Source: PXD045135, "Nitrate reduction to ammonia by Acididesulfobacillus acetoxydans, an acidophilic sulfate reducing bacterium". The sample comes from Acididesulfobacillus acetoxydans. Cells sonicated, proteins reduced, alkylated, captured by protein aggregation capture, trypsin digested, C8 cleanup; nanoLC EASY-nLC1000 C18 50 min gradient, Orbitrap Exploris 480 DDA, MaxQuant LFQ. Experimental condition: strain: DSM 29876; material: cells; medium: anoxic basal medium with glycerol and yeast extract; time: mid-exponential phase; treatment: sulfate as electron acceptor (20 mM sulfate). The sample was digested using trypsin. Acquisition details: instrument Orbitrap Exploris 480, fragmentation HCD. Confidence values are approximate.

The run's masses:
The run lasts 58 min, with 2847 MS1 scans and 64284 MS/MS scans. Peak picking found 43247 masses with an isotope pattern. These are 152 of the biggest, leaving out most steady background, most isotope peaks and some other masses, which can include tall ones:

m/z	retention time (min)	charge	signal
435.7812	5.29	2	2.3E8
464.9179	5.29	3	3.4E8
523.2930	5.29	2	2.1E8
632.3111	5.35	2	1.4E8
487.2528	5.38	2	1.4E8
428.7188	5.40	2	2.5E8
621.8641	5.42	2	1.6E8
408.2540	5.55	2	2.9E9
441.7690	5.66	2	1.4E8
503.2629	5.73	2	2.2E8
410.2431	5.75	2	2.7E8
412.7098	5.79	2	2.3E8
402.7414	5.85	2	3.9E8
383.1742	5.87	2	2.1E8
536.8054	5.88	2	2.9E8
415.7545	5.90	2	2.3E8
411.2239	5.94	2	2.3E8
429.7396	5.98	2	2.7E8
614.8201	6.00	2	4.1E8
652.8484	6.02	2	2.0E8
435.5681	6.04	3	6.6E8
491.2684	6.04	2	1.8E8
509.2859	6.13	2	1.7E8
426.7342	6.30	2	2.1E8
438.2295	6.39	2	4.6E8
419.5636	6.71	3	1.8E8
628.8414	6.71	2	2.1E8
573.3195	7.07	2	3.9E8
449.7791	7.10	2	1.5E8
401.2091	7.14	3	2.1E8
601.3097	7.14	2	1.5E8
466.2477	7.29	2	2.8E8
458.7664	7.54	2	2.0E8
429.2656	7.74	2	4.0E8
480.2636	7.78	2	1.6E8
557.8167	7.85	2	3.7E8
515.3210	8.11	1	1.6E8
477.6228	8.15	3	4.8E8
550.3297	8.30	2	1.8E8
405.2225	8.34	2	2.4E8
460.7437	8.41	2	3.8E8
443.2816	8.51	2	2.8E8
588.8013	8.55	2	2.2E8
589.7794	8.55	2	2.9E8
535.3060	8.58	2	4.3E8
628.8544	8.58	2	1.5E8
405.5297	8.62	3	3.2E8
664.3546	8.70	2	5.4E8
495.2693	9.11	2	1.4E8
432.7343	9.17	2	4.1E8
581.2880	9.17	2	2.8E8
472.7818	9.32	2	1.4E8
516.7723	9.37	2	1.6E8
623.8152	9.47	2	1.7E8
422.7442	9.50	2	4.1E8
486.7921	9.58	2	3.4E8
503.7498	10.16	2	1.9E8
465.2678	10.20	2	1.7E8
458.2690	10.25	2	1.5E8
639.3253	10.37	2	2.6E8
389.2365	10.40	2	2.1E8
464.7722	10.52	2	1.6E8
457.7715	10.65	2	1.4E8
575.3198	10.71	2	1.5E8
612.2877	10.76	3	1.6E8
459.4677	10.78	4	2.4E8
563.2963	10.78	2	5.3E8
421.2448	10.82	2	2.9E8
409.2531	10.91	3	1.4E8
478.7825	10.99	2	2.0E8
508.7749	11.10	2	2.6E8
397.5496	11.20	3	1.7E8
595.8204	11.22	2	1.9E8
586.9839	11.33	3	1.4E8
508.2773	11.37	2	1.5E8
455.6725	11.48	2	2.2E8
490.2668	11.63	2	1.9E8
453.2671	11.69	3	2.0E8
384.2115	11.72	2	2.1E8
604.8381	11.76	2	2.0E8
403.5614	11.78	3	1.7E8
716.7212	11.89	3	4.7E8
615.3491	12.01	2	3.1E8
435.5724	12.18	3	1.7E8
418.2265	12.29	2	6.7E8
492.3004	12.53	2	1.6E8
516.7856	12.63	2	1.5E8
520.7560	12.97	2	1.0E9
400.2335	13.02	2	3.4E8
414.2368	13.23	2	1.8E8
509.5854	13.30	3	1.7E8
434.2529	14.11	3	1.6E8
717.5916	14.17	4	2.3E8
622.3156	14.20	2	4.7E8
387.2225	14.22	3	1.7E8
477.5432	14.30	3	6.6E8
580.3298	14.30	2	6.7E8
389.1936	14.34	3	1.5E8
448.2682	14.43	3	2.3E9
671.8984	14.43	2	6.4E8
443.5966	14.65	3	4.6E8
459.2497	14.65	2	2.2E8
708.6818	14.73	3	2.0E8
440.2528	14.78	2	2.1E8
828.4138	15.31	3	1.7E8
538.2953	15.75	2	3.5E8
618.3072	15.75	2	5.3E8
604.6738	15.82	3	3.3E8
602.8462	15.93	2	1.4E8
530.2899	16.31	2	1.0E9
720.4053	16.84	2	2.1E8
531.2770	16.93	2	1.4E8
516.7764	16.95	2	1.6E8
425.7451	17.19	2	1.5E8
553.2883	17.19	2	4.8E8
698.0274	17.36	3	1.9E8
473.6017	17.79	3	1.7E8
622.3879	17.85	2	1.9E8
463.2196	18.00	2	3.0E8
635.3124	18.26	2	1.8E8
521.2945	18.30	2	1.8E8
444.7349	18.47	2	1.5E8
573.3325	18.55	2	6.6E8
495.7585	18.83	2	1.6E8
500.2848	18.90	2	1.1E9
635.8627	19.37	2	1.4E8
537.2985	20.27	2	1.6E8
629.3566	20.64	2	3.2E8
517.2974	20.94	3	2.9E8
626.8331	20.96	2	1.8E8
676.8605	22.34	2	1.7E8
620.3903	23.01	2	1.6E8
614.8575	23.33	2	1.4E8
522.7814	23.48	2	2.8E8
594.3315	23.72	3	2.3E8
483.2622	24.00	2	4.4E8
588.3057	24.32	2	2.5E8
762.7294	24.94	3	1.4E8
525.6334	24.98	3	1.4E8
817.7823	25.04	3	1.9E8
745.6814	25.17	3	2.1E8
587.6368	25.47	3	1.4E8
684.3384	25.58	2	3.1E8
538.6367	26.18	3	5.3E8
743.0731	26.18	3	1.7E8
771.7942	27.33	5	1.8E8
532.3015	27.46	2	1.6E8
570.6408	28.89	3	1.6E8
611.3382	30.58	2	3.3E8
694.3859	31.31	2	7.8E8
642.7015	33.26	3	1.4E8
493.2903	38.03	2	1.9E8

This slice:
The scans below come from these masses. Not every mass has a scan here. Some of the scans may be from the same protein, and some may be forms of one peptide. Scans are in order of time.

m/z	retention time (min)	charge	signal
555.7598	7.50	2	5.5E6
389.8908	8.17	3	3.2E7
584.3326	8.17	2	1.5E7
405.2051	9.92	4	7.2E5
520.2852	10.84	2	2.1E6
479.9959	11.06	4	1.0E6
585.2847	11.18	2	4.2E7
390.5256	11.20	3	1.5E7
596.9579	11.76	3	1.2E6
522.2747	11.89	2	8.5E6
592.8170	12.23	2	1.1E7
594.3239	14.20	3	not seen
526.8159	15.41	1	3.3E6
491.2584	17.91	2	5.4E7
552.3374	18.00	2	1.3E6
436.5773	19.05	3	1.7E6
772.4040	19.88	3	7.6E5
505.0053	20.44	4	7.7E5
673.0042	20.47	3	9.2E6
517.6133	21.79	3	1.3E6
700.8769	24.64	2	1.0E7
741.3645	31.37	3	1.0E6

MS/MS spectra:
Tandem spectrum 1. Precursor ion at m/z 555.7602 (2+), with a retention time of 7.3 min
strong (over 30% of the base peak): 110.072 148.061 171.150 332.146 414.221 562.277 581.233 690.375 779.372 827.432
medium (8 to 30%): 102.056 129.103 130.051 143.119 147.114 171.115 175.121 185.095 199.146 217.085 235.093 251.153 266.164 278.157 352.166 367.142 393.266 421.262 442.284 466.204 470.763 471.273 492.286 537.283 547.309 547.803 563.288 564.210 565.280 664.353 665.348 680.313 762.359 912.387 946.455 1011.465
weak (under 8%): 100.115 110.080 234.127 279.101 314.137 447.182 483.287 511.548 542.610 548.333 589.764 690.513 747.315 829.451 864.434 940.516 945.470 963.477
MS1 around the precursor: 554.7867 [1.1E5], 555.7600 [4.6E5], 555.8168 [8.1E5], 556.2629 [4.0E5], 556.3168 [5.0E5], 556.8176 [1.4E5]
Putative IDs: {"VVDNHVDPSE": 0.99}
Interpreted peaks:
171.150,a2
110.072,immonium H
779.372,b7
148.061,y1
332.146,y3
565.280,b5
235.093,y2
199.146,b2
912.387,y8
664.353,b6
537.283,a5
1011.465,y9
352.166,HVD internal
102.056,immonium E
217.085,y2-18
130.051,y1-18
762.359,b7-17
447.182,y4
963.477,b9
314.137,y3-18
Probably mixed in: GLIHKNMAAR (2+, m/z 555.82): b2 171.115, y1 175.121, b4 421.262, y5 562.277, y6 690.375, y7 827.432

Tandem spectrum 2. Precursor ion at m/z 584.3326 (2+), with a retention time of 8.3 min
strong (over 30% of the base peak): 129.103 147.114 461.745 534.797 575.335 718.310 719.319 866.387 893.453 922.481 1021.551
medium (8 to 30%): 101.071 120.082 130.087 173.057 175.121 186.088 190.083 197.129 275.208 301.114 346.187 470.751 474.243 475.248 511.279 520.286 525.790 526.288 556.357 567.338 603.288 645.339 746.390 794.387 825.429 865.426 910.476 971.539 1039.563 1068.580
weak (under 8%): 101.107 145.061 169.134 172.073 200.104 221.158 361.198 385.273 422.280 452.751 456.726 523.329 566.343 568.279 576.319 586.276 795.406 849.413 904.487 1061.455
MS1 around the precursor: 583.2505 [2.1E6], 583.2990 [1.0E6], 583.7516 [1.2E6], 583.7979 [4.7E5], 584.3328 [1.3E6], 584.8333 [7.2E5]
Putative IDs: {"VPYRETFKK": 0.99}
Interpreted peaks:
129.103,y1-18
534.797,y8^2
1021.551,b8
147.114,y1
893.453,b7
575.335,prec-18^2
130.087,y1-17
1068.580,y8
275.208,y2
511.279,b8^2
971.539,y7
526.288,y8-17^2
794.387,PYRETF internal
746.390,b6
120.082,immonium F
525.790,y8-18^2
197.129,b2
645.339,b5
523.329,y4
169.134,a2
422.280,y3
101.107,immonium K
Probably mixed in: DGQFDEQGNR (2+, m/z 583.25): b2 173.057, y1 175.121, b3 301.114, y3 346.187, y4 474.243, y5 603.288, y6 718.310

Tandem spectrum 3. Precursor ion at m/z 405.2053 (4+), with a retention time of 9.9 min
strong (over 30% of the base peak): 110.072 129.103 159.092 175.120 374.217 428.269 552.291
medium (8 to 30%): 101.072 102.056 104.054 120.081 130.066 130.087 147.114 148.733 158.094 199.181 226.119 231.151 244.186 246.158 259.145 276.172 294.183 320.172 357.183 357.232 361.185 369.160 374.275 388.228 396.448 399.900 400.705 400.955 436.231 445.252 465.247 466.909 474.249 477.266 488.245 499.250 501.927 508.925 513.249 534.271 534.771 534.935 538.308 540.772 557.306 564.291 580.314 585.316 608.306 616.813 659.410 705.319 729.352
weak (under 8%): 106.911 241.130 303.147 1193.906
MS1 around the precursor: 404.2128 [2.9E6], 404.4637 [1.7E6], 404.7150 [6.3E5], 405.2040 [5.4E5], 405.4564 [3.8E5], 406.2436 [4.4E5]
Putative IDs: {"QAWEKDRQMAQAR": 0.99}
Interpreted peaks:
175.120,y1
159.092,immonium W
552.291,y9^2
374.217,y3
513.249,b8-17^2
400.705,prec-18^4
616.813,y10^2
102.056,immonium E
246.158,y2
104.054,immonium M
400.955,prec-18^4 isotope
488.245,y8^2
101.072,a1
357.183,y3-17
369.160,b3-17
445.252,y4
608.306,y10-17^2
158.094,y1-17

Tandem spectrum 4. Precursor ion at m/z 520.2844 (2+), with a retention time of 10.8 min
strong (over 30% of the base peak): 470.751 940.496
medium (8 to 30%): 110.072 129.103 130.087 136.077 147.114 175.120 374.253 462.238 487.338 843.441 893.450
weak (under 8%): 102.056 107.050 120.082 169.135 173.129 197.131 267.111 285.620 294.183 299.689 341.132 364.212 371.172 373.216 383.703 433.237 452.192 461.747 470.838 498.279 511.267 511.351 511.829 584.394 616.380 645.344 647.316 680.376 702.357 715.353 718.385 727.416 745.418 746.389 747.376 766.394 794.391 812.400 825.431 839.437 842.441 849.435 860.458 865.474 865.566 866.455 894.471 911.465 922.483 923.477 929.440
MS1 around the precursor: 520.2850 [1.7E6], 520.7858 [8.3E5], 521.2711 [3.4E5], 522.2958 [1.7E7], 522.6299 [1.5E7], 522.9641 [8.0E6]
Compared with scan 2, this peptide measures about 128.10 Da lighter. Shared peaks include that scan's b2, b5, b6, b7 and y1. Moved by the same mass, divided by the ion's charge: that scan's y3 to 294.183 (y2 here), y7 to 843.441 (y6 here), y8 to 940.496 (y7 here), y8^2 to 470.751 (y7^2 here).
Putative IDs: {"VPYRETFK": 0.99}
Interpreted peaks:
470.751,y7^2
940.496,y7
129.103,y1-18
843.441,y6
147.114,y1
893.450,b7
462.238,y7-17^2
136.077,immonium Y
130.087,y1-17
794.391,PYRETF internal
746.389,b6
461.747,y7-18^2
102.056,immonium E
120.082,immonium F
294.183,y2
647.316,PYRET internal
645.344,b5
680.376,y5
169.135,a2
923.477,y7-17
922.483,y7-18
197.131,b2
825.431,y6-18

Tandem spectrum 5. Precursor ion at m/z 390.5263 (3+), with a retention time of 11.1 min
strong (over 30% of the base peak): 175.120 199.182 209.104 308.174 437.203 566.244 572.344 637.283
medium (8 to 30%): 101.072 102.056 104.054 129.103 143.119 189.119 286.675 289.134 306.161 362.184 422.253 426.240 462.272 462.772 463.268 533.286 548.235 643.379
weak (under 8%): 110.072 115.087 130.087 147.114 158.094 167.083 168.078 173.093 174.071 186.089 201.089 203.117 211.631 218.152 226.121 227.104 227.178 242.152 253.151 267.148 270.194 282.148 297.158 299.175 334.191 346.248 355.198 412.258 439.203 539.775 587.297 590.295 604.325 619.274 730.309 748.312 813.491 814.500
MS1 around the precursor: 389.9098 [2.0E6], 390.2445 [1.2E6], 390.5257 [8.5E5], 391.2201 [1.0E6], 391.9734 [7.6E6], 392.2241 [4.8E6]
Putative IDs: {"AHVPQAEMMR": 0.99}
Interpreted peaks:
308.174,b3
437.203,y3
566.244,y4
637.283,y5
209.104,b2
175.120,y1
306.161,y2
548.235,y4-18
102.056,immonium E
101.072,immonium Q
533.286,b5
104.054,immonium M
289.134,y2-17
604.325,b6
619.274,y5-18
334.191,HVP internal
203.117,b4^2
267.148,b5^2
587.297,b6-17
158.094,y1-17
226.121,PQ internal
110.072,immonium H
297.158,PQA internal
201.089,AE internal
173.093,AE-28 internal
748.312,y6-17

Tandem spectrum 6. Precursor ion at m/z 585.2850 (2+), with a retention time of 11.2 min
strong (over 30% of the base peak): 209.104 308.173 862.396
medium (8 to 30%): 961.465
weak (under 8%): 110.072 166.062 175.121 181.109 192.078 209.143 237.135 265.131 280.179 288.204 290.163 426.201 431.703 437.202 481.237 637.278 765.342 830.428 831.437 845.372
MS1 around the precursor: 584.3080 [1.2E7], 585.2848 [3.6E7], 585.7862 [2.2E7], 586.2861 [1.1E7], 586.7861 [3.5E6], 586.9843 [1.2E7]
The same neutral mass as scan 5, in a different charge state and at about the same time. Shared peaks include that scan's b2, b3, y1, y3 and y5.
Putative IDs: {"AHVPQAEMMR": 0.99}
Interpreted peaks:
862.396,y7
209.104,b2
308.173,b3
961.465,y8
181.109,a2
431.703,y7^2
765.342,y6
290.163,b3-18
845.372,y7-17
237.135,HV internal
110.072,immonium H
175.121,y1
437.202,y3
637.278,y5
280.179,a3
481.237,y8^2
426.201,PQAE internal

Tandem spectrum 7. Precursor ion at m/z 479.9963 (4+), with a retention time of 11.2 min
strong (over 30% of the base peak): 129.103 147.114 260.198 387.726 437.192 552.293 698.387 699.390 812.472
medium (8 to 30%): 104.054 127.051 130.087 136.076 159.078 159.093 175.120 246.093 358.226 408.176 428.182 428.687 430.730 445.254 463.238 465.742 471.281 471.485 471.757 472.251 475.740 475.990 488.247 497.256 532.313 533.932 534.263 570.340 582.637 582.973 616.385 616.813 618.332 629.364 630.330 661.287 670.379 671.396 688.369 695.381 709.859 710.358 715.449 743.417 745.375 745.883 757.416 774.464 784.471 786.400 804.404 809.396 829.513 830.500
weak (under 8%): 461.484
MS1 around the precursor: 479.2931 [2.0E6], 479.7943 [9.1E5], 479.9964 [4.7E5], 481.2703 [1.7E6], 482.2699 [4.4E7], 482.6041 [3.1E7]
Against scan 3, the neutral mass is about 299.16 Da heavier. Recurring here: scan 3's y1, y4, y8^2, y9^2 and y10^2.
Putative IDs: {"GNKQAWEKDRQMAQAR": 0.99}
Interpreted peaks:
552.293,y9^2
616.813,y10^2
175.120,y1
475.990,prec-17^4 isotope
475.740,prec-17^4
104.054,immonium M
710.358,y11^2 isotope
488.247,y8^2
463.238,b8-17^2
159.093,immonium W
582.973,y14^3 isotope
465.742,y15^4
709.859,y11^2
745.883,y12^2 isotope
430.730,y7^2
809.396,y13^2
445.254,y4
582.637,y14^3
497.256,y12^3
745.375,y12^2

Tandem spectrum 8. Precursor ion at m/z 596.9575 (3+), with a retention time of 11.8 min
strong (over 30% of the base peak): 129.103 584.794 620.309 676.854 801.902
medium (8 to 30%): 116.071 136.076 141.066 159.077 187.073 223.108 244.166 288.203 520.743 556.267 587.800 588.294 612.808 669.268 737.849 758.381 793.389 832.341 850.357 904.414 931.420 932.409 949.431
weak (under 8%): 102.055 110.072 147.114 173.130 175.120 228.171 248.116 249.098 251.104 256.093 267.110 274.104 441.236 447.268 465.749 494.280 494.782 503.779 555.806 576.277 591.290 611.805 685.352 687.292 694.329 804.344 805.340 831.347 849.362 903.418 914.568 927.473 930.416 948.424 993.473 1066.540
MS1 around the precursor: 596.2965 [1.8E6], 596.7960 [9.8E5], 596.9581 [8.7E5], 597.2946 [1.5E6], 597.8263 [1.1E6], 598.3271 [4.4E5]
Putative IDs: {"GESYLAGTEYRDSGRK": 0.99}
Interpreted peaks:
129.103,y1-18
620.309,y11^2
676.854,y12^2
801.902,y14^2
584.794,y10^2
758.381,y13^2
187.073,b2
159.077,a2
136.076,immonium Y
223.108,SY-28 internal
793.389,y14-17^2
274.104,b3
611.805,y11-17^2
447.268,y4
441.236,y7^2
256.093,b3-18
251.104,SY internal
147.114,y1
993.473,y8-17
576.277,y10-17^2
102.055,immonium E
591.290,prec-17^3

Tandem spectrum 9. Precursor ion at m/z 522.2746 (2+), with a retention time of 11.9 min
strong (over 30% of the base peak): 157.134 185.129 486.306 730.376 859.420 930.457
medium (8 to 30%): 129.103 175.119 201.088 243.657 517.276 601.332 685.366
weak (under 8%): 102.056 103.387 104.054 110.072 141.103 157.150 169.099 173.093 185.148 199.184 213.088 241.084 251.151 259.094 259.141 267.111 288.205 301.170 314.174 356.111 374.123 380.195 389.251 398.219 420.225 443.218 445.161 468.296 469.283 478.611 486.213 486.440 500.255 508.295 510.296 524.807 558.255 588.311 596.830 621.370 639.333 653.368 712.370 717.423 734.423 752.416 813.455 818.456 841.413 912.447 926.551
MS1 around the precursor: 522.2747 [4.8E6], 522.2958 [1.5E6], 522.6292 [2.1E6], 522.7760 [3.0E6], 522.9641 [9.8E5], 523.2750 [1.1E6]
Putative IDs: {"LAEEDPTIR": 0.99}
Interpreted peaks:
486.306,y4
859.420,y7
157.134,a2
930.457,y8
185.129,b2
730.376,y6
601.332,y5
243.657,y4^2
175.119,y1
201.088,AE internal
314.174,b3
241.084,EE-18 internal
841.413,y7-18
102.056,immonium E
356.111,EED-18 internal
173.093,AE-28 internal
301.170,y5^2
712.370,y6-18
374.123,EED internal
288.205,y2
389.251,y3
469.283,y4-17
468.296,y4-18
443.218,b4
445.161,AEED internal
912.447,y8-18
259.094,EE internal
213.088,DP internal
Probably mixed in: MKLHELKPAPGSTR (3+, m/z 522.30): y4 420.225, y5 517.276, y6 588.311, b5 639.333, y7 685.366, b6 752.416, y9 926.551

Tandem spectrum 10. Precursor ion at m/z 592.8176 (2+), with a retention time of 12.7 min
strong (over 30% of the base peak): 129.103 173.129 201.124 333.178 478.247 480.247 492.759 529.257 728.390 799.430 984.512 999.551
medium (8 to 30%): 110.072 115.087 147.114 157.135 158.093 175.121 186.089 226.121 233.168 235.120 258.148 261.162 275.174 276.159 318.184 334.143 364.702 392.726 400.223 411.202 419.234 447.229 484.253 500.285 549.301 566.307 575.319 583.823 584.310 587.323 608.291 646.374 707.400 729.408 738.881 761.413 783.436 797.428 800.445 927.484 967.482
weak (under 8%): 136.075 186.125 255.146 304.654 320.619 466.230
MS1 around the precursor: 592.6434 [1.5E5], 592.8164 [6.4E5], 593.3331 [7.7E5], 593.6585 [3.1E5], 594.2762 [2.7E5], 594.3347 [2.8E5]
Putative IDs: {"SIGQAHLTMAR": 0.99}
Interpreted peaks:
492.759,y9^2
984.512,y9
173.129,a2
728.390,y6
799.430,y7
478.247,y4
201.124,b2
175.121,y1
110.072,immonium H
364.702,y6^2
584.310,prec-17^2
549.301,y10^2
186.089,GQ internal
400.223,y7^2
967.482,y9-17
583.823,prec-18^2
484.253,y9-17^2
258.148,b3
927.484,y8
707.400,b7
158.093,y1-17

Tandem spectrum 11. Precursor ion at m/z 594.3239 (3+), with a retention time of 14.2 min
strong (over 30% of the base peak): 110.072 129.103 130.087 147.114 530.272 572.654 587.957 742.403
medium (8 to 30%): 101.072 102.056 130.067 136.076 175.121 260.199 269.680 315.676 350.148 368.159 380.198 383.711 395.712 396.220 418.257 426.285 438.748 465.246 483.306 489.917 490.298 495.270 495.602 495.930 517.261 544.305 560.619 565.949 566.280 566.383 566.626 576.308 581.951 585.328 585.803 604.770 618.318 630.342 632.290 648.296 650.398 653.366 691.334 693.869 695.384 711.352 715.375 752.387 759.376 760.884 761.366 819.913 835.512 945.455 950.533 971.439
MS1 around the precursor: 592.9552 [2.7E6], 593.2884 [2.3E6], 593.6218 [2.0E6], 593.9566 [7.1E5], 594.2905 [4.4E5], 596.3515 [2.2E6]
Putative IDs: {"GRVLGM(+15.99)EADGKYQVIK selected as M+1": 0.99}
Interpreted peaks:
129.103,y1-18
147.114,y1
572.654,prec-64^3
130.087,y1-17
950.533,y8
102.056,immonium E
711.352,b13^2
760.884,b14^2
759.376,b7
483.306,b5
630.342,b6
260.199,y2
418.257,y7^2
136.076,immonium Y
380.198,b7^2
650.398,y5
695.384,b7-64
945.455,b9
835.512,y7
101.072,immonium Q
315.676,b6^2
426.285,b4

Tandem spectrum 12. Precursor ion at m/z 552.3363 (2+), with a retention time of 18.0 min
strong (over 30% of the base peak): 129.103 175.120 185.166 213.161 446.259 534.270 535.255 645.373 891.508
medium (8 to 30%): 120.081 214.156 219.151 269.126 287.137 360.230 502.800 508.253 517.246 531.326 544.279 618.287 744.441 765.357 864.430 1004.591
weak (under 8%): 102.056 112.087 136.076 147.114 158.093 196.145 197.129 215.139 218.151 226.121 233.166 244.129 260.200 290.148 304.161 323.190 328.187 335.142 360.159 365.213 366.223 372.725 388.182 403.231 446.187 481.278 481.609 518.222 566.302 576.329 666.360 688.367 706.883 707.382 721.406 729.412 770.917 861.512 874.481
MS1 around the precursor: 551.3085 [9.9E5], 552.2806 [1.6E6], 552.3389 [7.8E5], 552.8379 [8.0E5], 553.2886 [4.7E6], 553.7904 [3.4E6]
Putative IDs: {"VIFVNKLDR": 0.99}
Interpreted peaks:
891.508,y7
175.120,y1
185.166,a2
446.259,y7^2
645.373,y5
213.161,b2
744.441,y6
120.081,immonium F
502.800,y8^2
360.230,b3
531.326,y4
1004.591,y8
403.231,y3
874.481,y7-17
158.093,y1-17
372.725,y6^2
323.190,y5^2
290.148,y2
112.087,immonium R-17

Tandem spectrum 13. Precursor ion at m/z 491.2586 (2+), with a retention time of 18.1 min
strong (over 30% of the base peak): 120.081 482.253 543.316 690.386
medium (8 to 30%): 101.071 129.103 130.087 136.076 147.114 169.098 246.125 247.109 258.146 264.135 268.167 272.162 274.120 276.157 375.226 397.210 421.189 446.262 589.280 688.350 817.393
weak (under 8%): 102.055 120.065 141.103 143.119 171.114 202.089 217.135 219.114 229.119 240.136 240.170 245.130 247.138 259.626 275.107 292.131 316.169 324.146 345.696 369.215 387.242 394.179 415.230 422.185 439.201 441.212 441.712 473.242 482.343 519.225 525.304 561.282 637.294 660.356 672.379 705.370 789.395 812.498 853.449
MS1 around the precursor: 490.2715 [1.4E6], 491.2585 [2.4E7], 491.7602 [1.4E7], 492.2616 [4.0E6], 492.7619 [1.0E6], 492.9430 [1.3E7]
Putative IDs: {"QYFPAVEK": 0.99}
Interpreted peaks:
120.081,immonium F
543.316,y5
482.253,prec-18^2
690.386,y6
272.162,y5^2
589.280,b5-18
264.135,a2
147.114,y1
274.120,b2-18
276.157,y2
129.103,y1-18
258.146,y2-18
446.262,y4
688.350,b6-18
421.189,b3-18
397.210,PAVE internal
375.226,y3
130.087,y1-17
136.076,immonium Y
169.098,PA internal
817.393,b7-18
268.167,PAV internal
101.071,a1
102.055,immonium E
345.696,y6^2
853.449,y7
292.131,b2
275.107,b2-17
672.379,y6-18
171.114,AV internal
439.201,b3
525.304,y5-18
143.119,AV-28 internal
316.169,FPA internal
141.103,PA-28 internal
245.130,FP internal
519.225,b4-17
217.135,FP-28 internal
229.119,VE internal

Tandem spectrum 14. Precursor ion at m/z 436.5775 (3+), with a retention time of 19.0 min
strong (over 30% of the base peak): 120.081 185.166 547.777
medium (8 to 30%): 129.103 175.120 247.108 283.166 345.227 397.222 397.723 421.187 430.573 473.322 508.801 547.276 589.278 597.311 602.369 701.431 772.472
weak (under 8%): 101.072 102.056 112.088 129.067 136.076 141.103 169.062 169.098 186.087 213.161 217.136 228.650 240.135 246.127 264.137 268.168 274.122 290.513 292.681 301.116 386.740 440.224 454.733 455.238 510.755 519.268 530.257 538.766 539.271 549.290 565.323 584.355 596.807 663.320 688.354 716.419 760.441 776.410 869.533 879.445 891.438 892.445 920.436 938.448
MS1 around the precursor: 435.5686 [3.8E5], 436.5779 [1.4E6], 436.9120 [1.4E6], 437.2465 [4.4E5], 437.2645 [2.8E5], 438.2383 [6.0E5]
Against scan 13, this peptide measures about 326.21 Da heavier. Shifted by that mass: that scan's y1 to 473.322 (y4 here), y2 to 602.369 (y5 here), y3 to 701.431 (y6 here), y4 to 772.472 (y7 here), y5 to 869.533 (y8 here).
Putative IDs: {"QYFPAVEKGIR": 0.99}
Interpreted peaks:
120.081,immonium F
602.369,y5
175.120,y1
701.431,y6
430.573,prec-18^3
473.322,y4
589.278,b5-18
345.227,y3
772.472,y7
508.801,y9^2
421.187,b3-18
386.740,y7^2
136.076,immonium Y
290.513,y8^3
869.533,y8
264.137,a2
101.072,a1
274.122,b2-18
688.354,b6-18
102.056,immonium E
584.355,y5-18
292.681,y5-18^2
112.088,immonium R-17
268.168,PAV internal
228.650,y4-17^2

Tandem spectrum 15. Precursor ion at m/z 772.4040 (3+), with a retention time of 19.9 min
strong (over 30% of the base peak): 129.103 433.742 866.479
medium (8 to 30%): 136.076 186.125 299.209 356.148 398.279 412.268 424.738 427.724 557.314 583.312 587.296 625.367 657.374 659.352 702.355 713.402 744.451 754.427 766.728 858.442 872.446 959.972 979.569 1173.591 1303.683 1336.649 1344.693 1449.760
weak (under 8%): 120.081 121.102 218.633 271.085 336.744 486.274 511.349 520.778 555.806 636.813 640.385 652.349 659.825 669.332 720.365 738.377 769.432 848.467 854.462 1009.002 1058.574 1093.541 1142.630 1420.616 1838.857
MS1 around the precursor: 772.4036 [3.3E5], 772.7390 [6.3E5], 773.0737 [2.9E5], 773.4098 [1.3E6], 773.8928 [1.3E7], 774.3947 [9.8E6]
Putative IDs: {"LGKVSDGNTVSDYLPEEVKHK": 0.99}
Interpreted peaks:
866.479,y7
433.742,y7^2
129.103,y1-18
1344.693,y11
136.076,immonium Y
1173.591,b12
657.374,b7
427.724,b9-18^2
1336.649,b13
979.569,y8
186.125,GK internal
872.446,b9
587.296,b12^2
583.312,b6-17
1449.760,b14
766.728,prec-17^3
424.738,y7-18^2
398.279,b4
299.209,b3
412.268,y3
356.148,PEE internal
858.442,y15^2
1009.002,y18^2
520.778,b11-18^2
640.385,y5
769.432,y6
1142.630,y9
848.467,y7-18
1058.574,b11
511.349,y4
659.825,b13-18^2
486.274,b10^2

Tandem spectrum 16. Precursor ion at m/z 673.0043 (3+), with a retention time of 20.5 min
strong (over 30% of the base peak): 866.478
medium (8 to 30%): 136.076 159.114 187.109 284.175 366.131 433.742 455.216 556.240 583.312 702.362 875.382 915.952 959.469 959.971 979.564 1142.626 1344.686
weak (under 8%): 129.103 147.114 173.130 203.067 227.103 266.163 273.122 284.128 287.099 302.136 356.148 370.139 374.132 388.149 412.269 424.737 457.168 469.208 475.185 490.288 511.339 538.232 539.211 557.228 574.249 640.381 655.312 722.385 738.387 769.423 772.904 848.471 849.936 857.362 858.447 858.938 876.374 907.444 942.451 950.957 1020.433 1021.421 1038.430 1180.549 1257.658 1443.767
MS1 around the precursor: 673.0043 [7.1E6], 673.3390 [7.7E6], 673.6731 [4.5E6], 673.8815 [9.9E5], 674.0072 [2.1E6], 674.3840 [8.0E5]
Relative to scan 15, this peptide measures about 298.20 Da lighter. Shared peaks include that scan's y5, y6, y7, y7^2, y8, y9, y11 and y15^2. Shifted by that mass: that scan's b9 to 574.249 (b6 here), b12 to 875.382 (b9 here).
Putative IDs: {"VSDGNTVSDYLPEEVKHK": 0.99}
Interpreted peaks:
866.478,y7
136.076,immonium Y
1344.686,y11
433.742,y7^2
159.114,a2
959.971,y17^2 isotope
187.109,b2
959.469,y17^2
979.564,y8
284.175,y2
366.131,SDY internal
1142.626,y9
915.952,y16^2
583.312,PEEVK internal
455.216,PEEV internal
556.240,b6-18
875.382,b9
848.471,y7-18
412.269,y3
1257.658,y10
129.103,y1-18
574.249,b6
356.148,PEE internal
557.228,b6-17
722.385,y12^2
950.957,y17-17^2
511.339,y4
858.447,y15^2
203.067,SD internal
266.163,y2-18
772.904,y13^2
640.381,y5
388.149,DGNT internal
769.423,y6
424.737,y7-18^2
907.444,y16-17^2
1443.767,y12
147.114,y1
857.362,b9-18
284.128,b3-18
227.103,PE internal
1021.421,b10-17
374.132,SDGN internal
287.099,DGN internal
1020.433,b10-18
273.122,GNT internal
302.136,b3
490.288,y8^2
655.312,b7-18

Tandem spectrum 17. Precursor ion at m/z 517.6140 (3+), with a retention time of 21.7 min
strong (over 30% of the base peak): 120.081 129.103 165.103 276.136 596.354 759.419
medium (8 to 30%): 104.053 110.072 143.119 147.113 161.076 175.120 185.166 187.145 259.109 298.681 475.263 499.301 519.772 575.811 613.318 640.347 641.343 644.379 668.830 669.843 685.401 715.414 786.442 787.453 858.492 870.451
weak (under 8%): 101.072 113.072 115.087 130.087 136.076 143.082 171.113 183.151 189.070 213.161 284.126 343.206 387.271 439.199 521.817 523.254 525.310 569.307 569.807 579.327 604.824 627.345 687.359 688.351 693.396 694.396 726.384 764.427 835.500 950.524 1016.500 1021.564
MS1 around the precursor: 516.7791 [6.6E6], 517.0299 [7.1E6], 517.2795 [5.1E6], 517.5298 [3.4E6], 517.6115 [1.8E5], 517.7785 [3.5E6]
Putative IDs: {"VLGMEADGKYQVIK": 0.90}
Interpreted peaks:
129.103,y1-18
185.166,a2
669.843,y12^2
147.113,y1
104.053,immonium M
575.811,y10^2
1021.564,y9
101.072,immonium Q
835.500,y7
136.076,immonium Y
213.161,b2
726.384,y13^2
130.087,y1-17
950.524,y8
Probably mixed in: FQYPPNIR (2+, m/z 517.78): y1 175.120, b2 276.136, b3 439.199, y4 499.301, y5 596.354, y6 759.419

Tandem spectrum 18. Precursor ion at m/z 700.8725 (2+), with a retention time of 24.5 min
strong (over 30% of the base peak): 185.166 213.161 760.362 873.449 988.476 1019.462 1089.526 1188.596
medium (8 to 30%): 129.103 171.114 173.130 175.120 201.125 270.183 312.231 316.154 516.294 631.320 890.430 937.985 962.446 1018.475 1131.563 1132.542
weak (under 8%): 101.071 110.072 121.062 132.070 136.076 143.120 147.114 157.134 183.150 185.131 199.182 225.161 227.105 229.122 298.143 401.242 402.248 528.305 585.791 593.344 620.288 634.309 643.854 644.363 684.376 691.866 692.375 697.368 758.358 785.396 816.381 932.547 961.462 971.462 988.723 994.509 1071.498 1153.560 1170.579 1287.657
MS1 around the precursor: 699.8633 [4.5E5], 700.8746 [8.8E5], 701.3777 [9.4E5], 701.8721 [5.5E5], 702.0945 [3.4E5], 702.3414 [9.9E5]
Putative IDs: {"LVVTDIEDNNLR": 0.90}
Interpreted peaks:
1089.526,y9
213.161,b2
1188.596,y10
185.166,a2
988.476,y8
760.362,y6
873.449,y7
631.320,y5
201.125,VT internal
516.294,y4
175.120,y1
173.130,VT-28 internal
312.231,b3
316.154,VTD internal
1287.657,y11
298.143,VTD-18 internal
1170.579,y10-18
585.791,y10-18^2
402.248,y3
528.305,b5
691.866,prec-18^2
229.122,DI internal
Probably mixed in: VAVLGAGNVAMDGAR (2+, m/z 700.87): b2 171.114, b3 270.183, y6 620.288, y10 961.462, y11 1018.475, y12 1131.563

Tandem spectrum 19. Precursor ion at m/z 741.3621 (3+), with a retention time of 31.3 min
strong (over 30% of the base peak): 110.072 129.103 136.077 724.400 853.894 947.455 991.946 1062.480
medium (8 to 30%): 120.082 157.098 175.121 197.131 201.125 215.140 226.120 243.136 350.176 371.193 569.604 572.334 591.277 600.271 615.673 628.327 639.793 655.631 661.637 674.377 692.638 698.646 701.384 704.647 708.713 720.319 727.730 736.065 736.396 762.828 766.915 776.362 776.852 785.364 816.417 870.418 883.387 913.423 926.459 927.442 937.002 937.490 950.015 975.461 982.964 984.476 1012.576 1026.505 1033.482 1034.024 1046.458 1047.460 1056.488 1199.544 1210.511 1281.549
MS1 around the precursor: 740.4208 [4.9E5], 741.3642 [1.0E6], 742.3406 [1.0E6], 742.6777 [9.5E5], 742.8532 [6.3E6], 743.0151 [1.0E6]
Putative IDs: no peptide assigned

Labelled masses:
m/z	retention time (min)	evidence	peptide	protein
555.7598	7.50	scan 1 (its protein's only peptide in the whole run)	VVDNHVDPSE	DUF2512 family protein (A0A8S0W281) (rests on one peptide)
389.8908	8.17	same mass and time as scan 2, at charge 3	VPYRETFKK	Elongation factor G (A0A8S0VWZ4)
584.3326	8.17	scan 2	VPYRETFKK	Elongation factor G (A0A8S0VWZ4)
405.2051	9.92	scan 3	QAWEKDRQMAQAR	Phosphomethylpyrimidine synthase (A0A8S0Y1Z0)
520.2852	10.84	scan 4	VPYRETFK	Elongation factor G (A0A8S0VWZ4)
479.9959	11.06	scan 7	GNKQAWEKDRQMAQAR	Phosphomethylpyrimidine synthase (A0A8S0Y1Z0)
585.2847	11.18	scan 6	AHVPQAEMMR	Elongation factor G (A0A8S0VWZ4)
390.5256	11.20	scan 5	AHVPQAEMMR	Elongation factor G (A0A8S0VWZ4)
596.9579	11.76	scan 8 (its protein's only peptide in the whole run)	GESYLAGTEYRDSGRK	Uncharacterized protein (A0A8S0XWF9) (rests on one peptide)
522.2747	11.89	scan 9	LAEEDPTIR	Elongation factor G (A0A8S0VWZ4)
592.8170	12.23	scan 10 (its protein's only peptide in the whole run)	SIGQAHLTMAR	UPF0340 protein DEACI_0367 (A0A8S0X334) (rests on one peptide)
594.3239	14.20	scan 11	GRVLGM(+15.99)EADGKYQVIK selected as M+1	Elongation factor G (A0A8S0VWZ4)
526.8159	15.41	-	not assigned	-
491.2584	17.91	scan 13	QYFPAVEK	Elongation factor G (A0A8S0VWZ4)
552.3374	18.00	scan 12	VIFVNKLDR	Elongation factor G (A0A8S0VWZ4)
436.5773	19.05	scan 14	QYFPAVEKGIR	Elongation factor G (A0A8S0VWZ4)
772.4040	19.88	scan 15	LGKVSDGNTVSDYLPEEVKHK	Elongation factor G (A0A8S0VWZ4)
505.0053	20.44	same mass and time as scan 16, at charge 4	VSDGNTVSDYLPEEVKHK	Elongation factor G (A0A8S0VWZ4)
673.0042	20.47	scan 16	VSDGNTVSDYLPEEVKHK	Elongation factor G (A0A8S0VWZ4)
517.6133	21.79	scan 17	VLGMEADGKYQVIK	Elongation factor G (A0A8S0VWZ4)
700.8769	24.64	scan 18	LVVTDIEDNNLR	Glutamate/leucine/phenylalanine/valine dehydrogenase signature (A0A8S0X3C6)
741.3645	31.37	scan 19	not assigned	-

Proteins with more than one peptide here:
- Scans 2, 4, 5, 6, 9, 11, 12, 13, 14, 15, 16 and 17: 11 peptides of Elongation factor G (DEACI_2069, A0A8S0VWZ4). These scans cover residues 39-59, 130-138, 408-416, 458-466, 513-523 and 605-630 of its 673 residues.
- Scans 3 and 7: 2 peptides of Phosphomethylpyrimidine synthase (DEACI_0775, A0A8S0Y1Z0). These scans cover residues 364-379 of its 429 residues.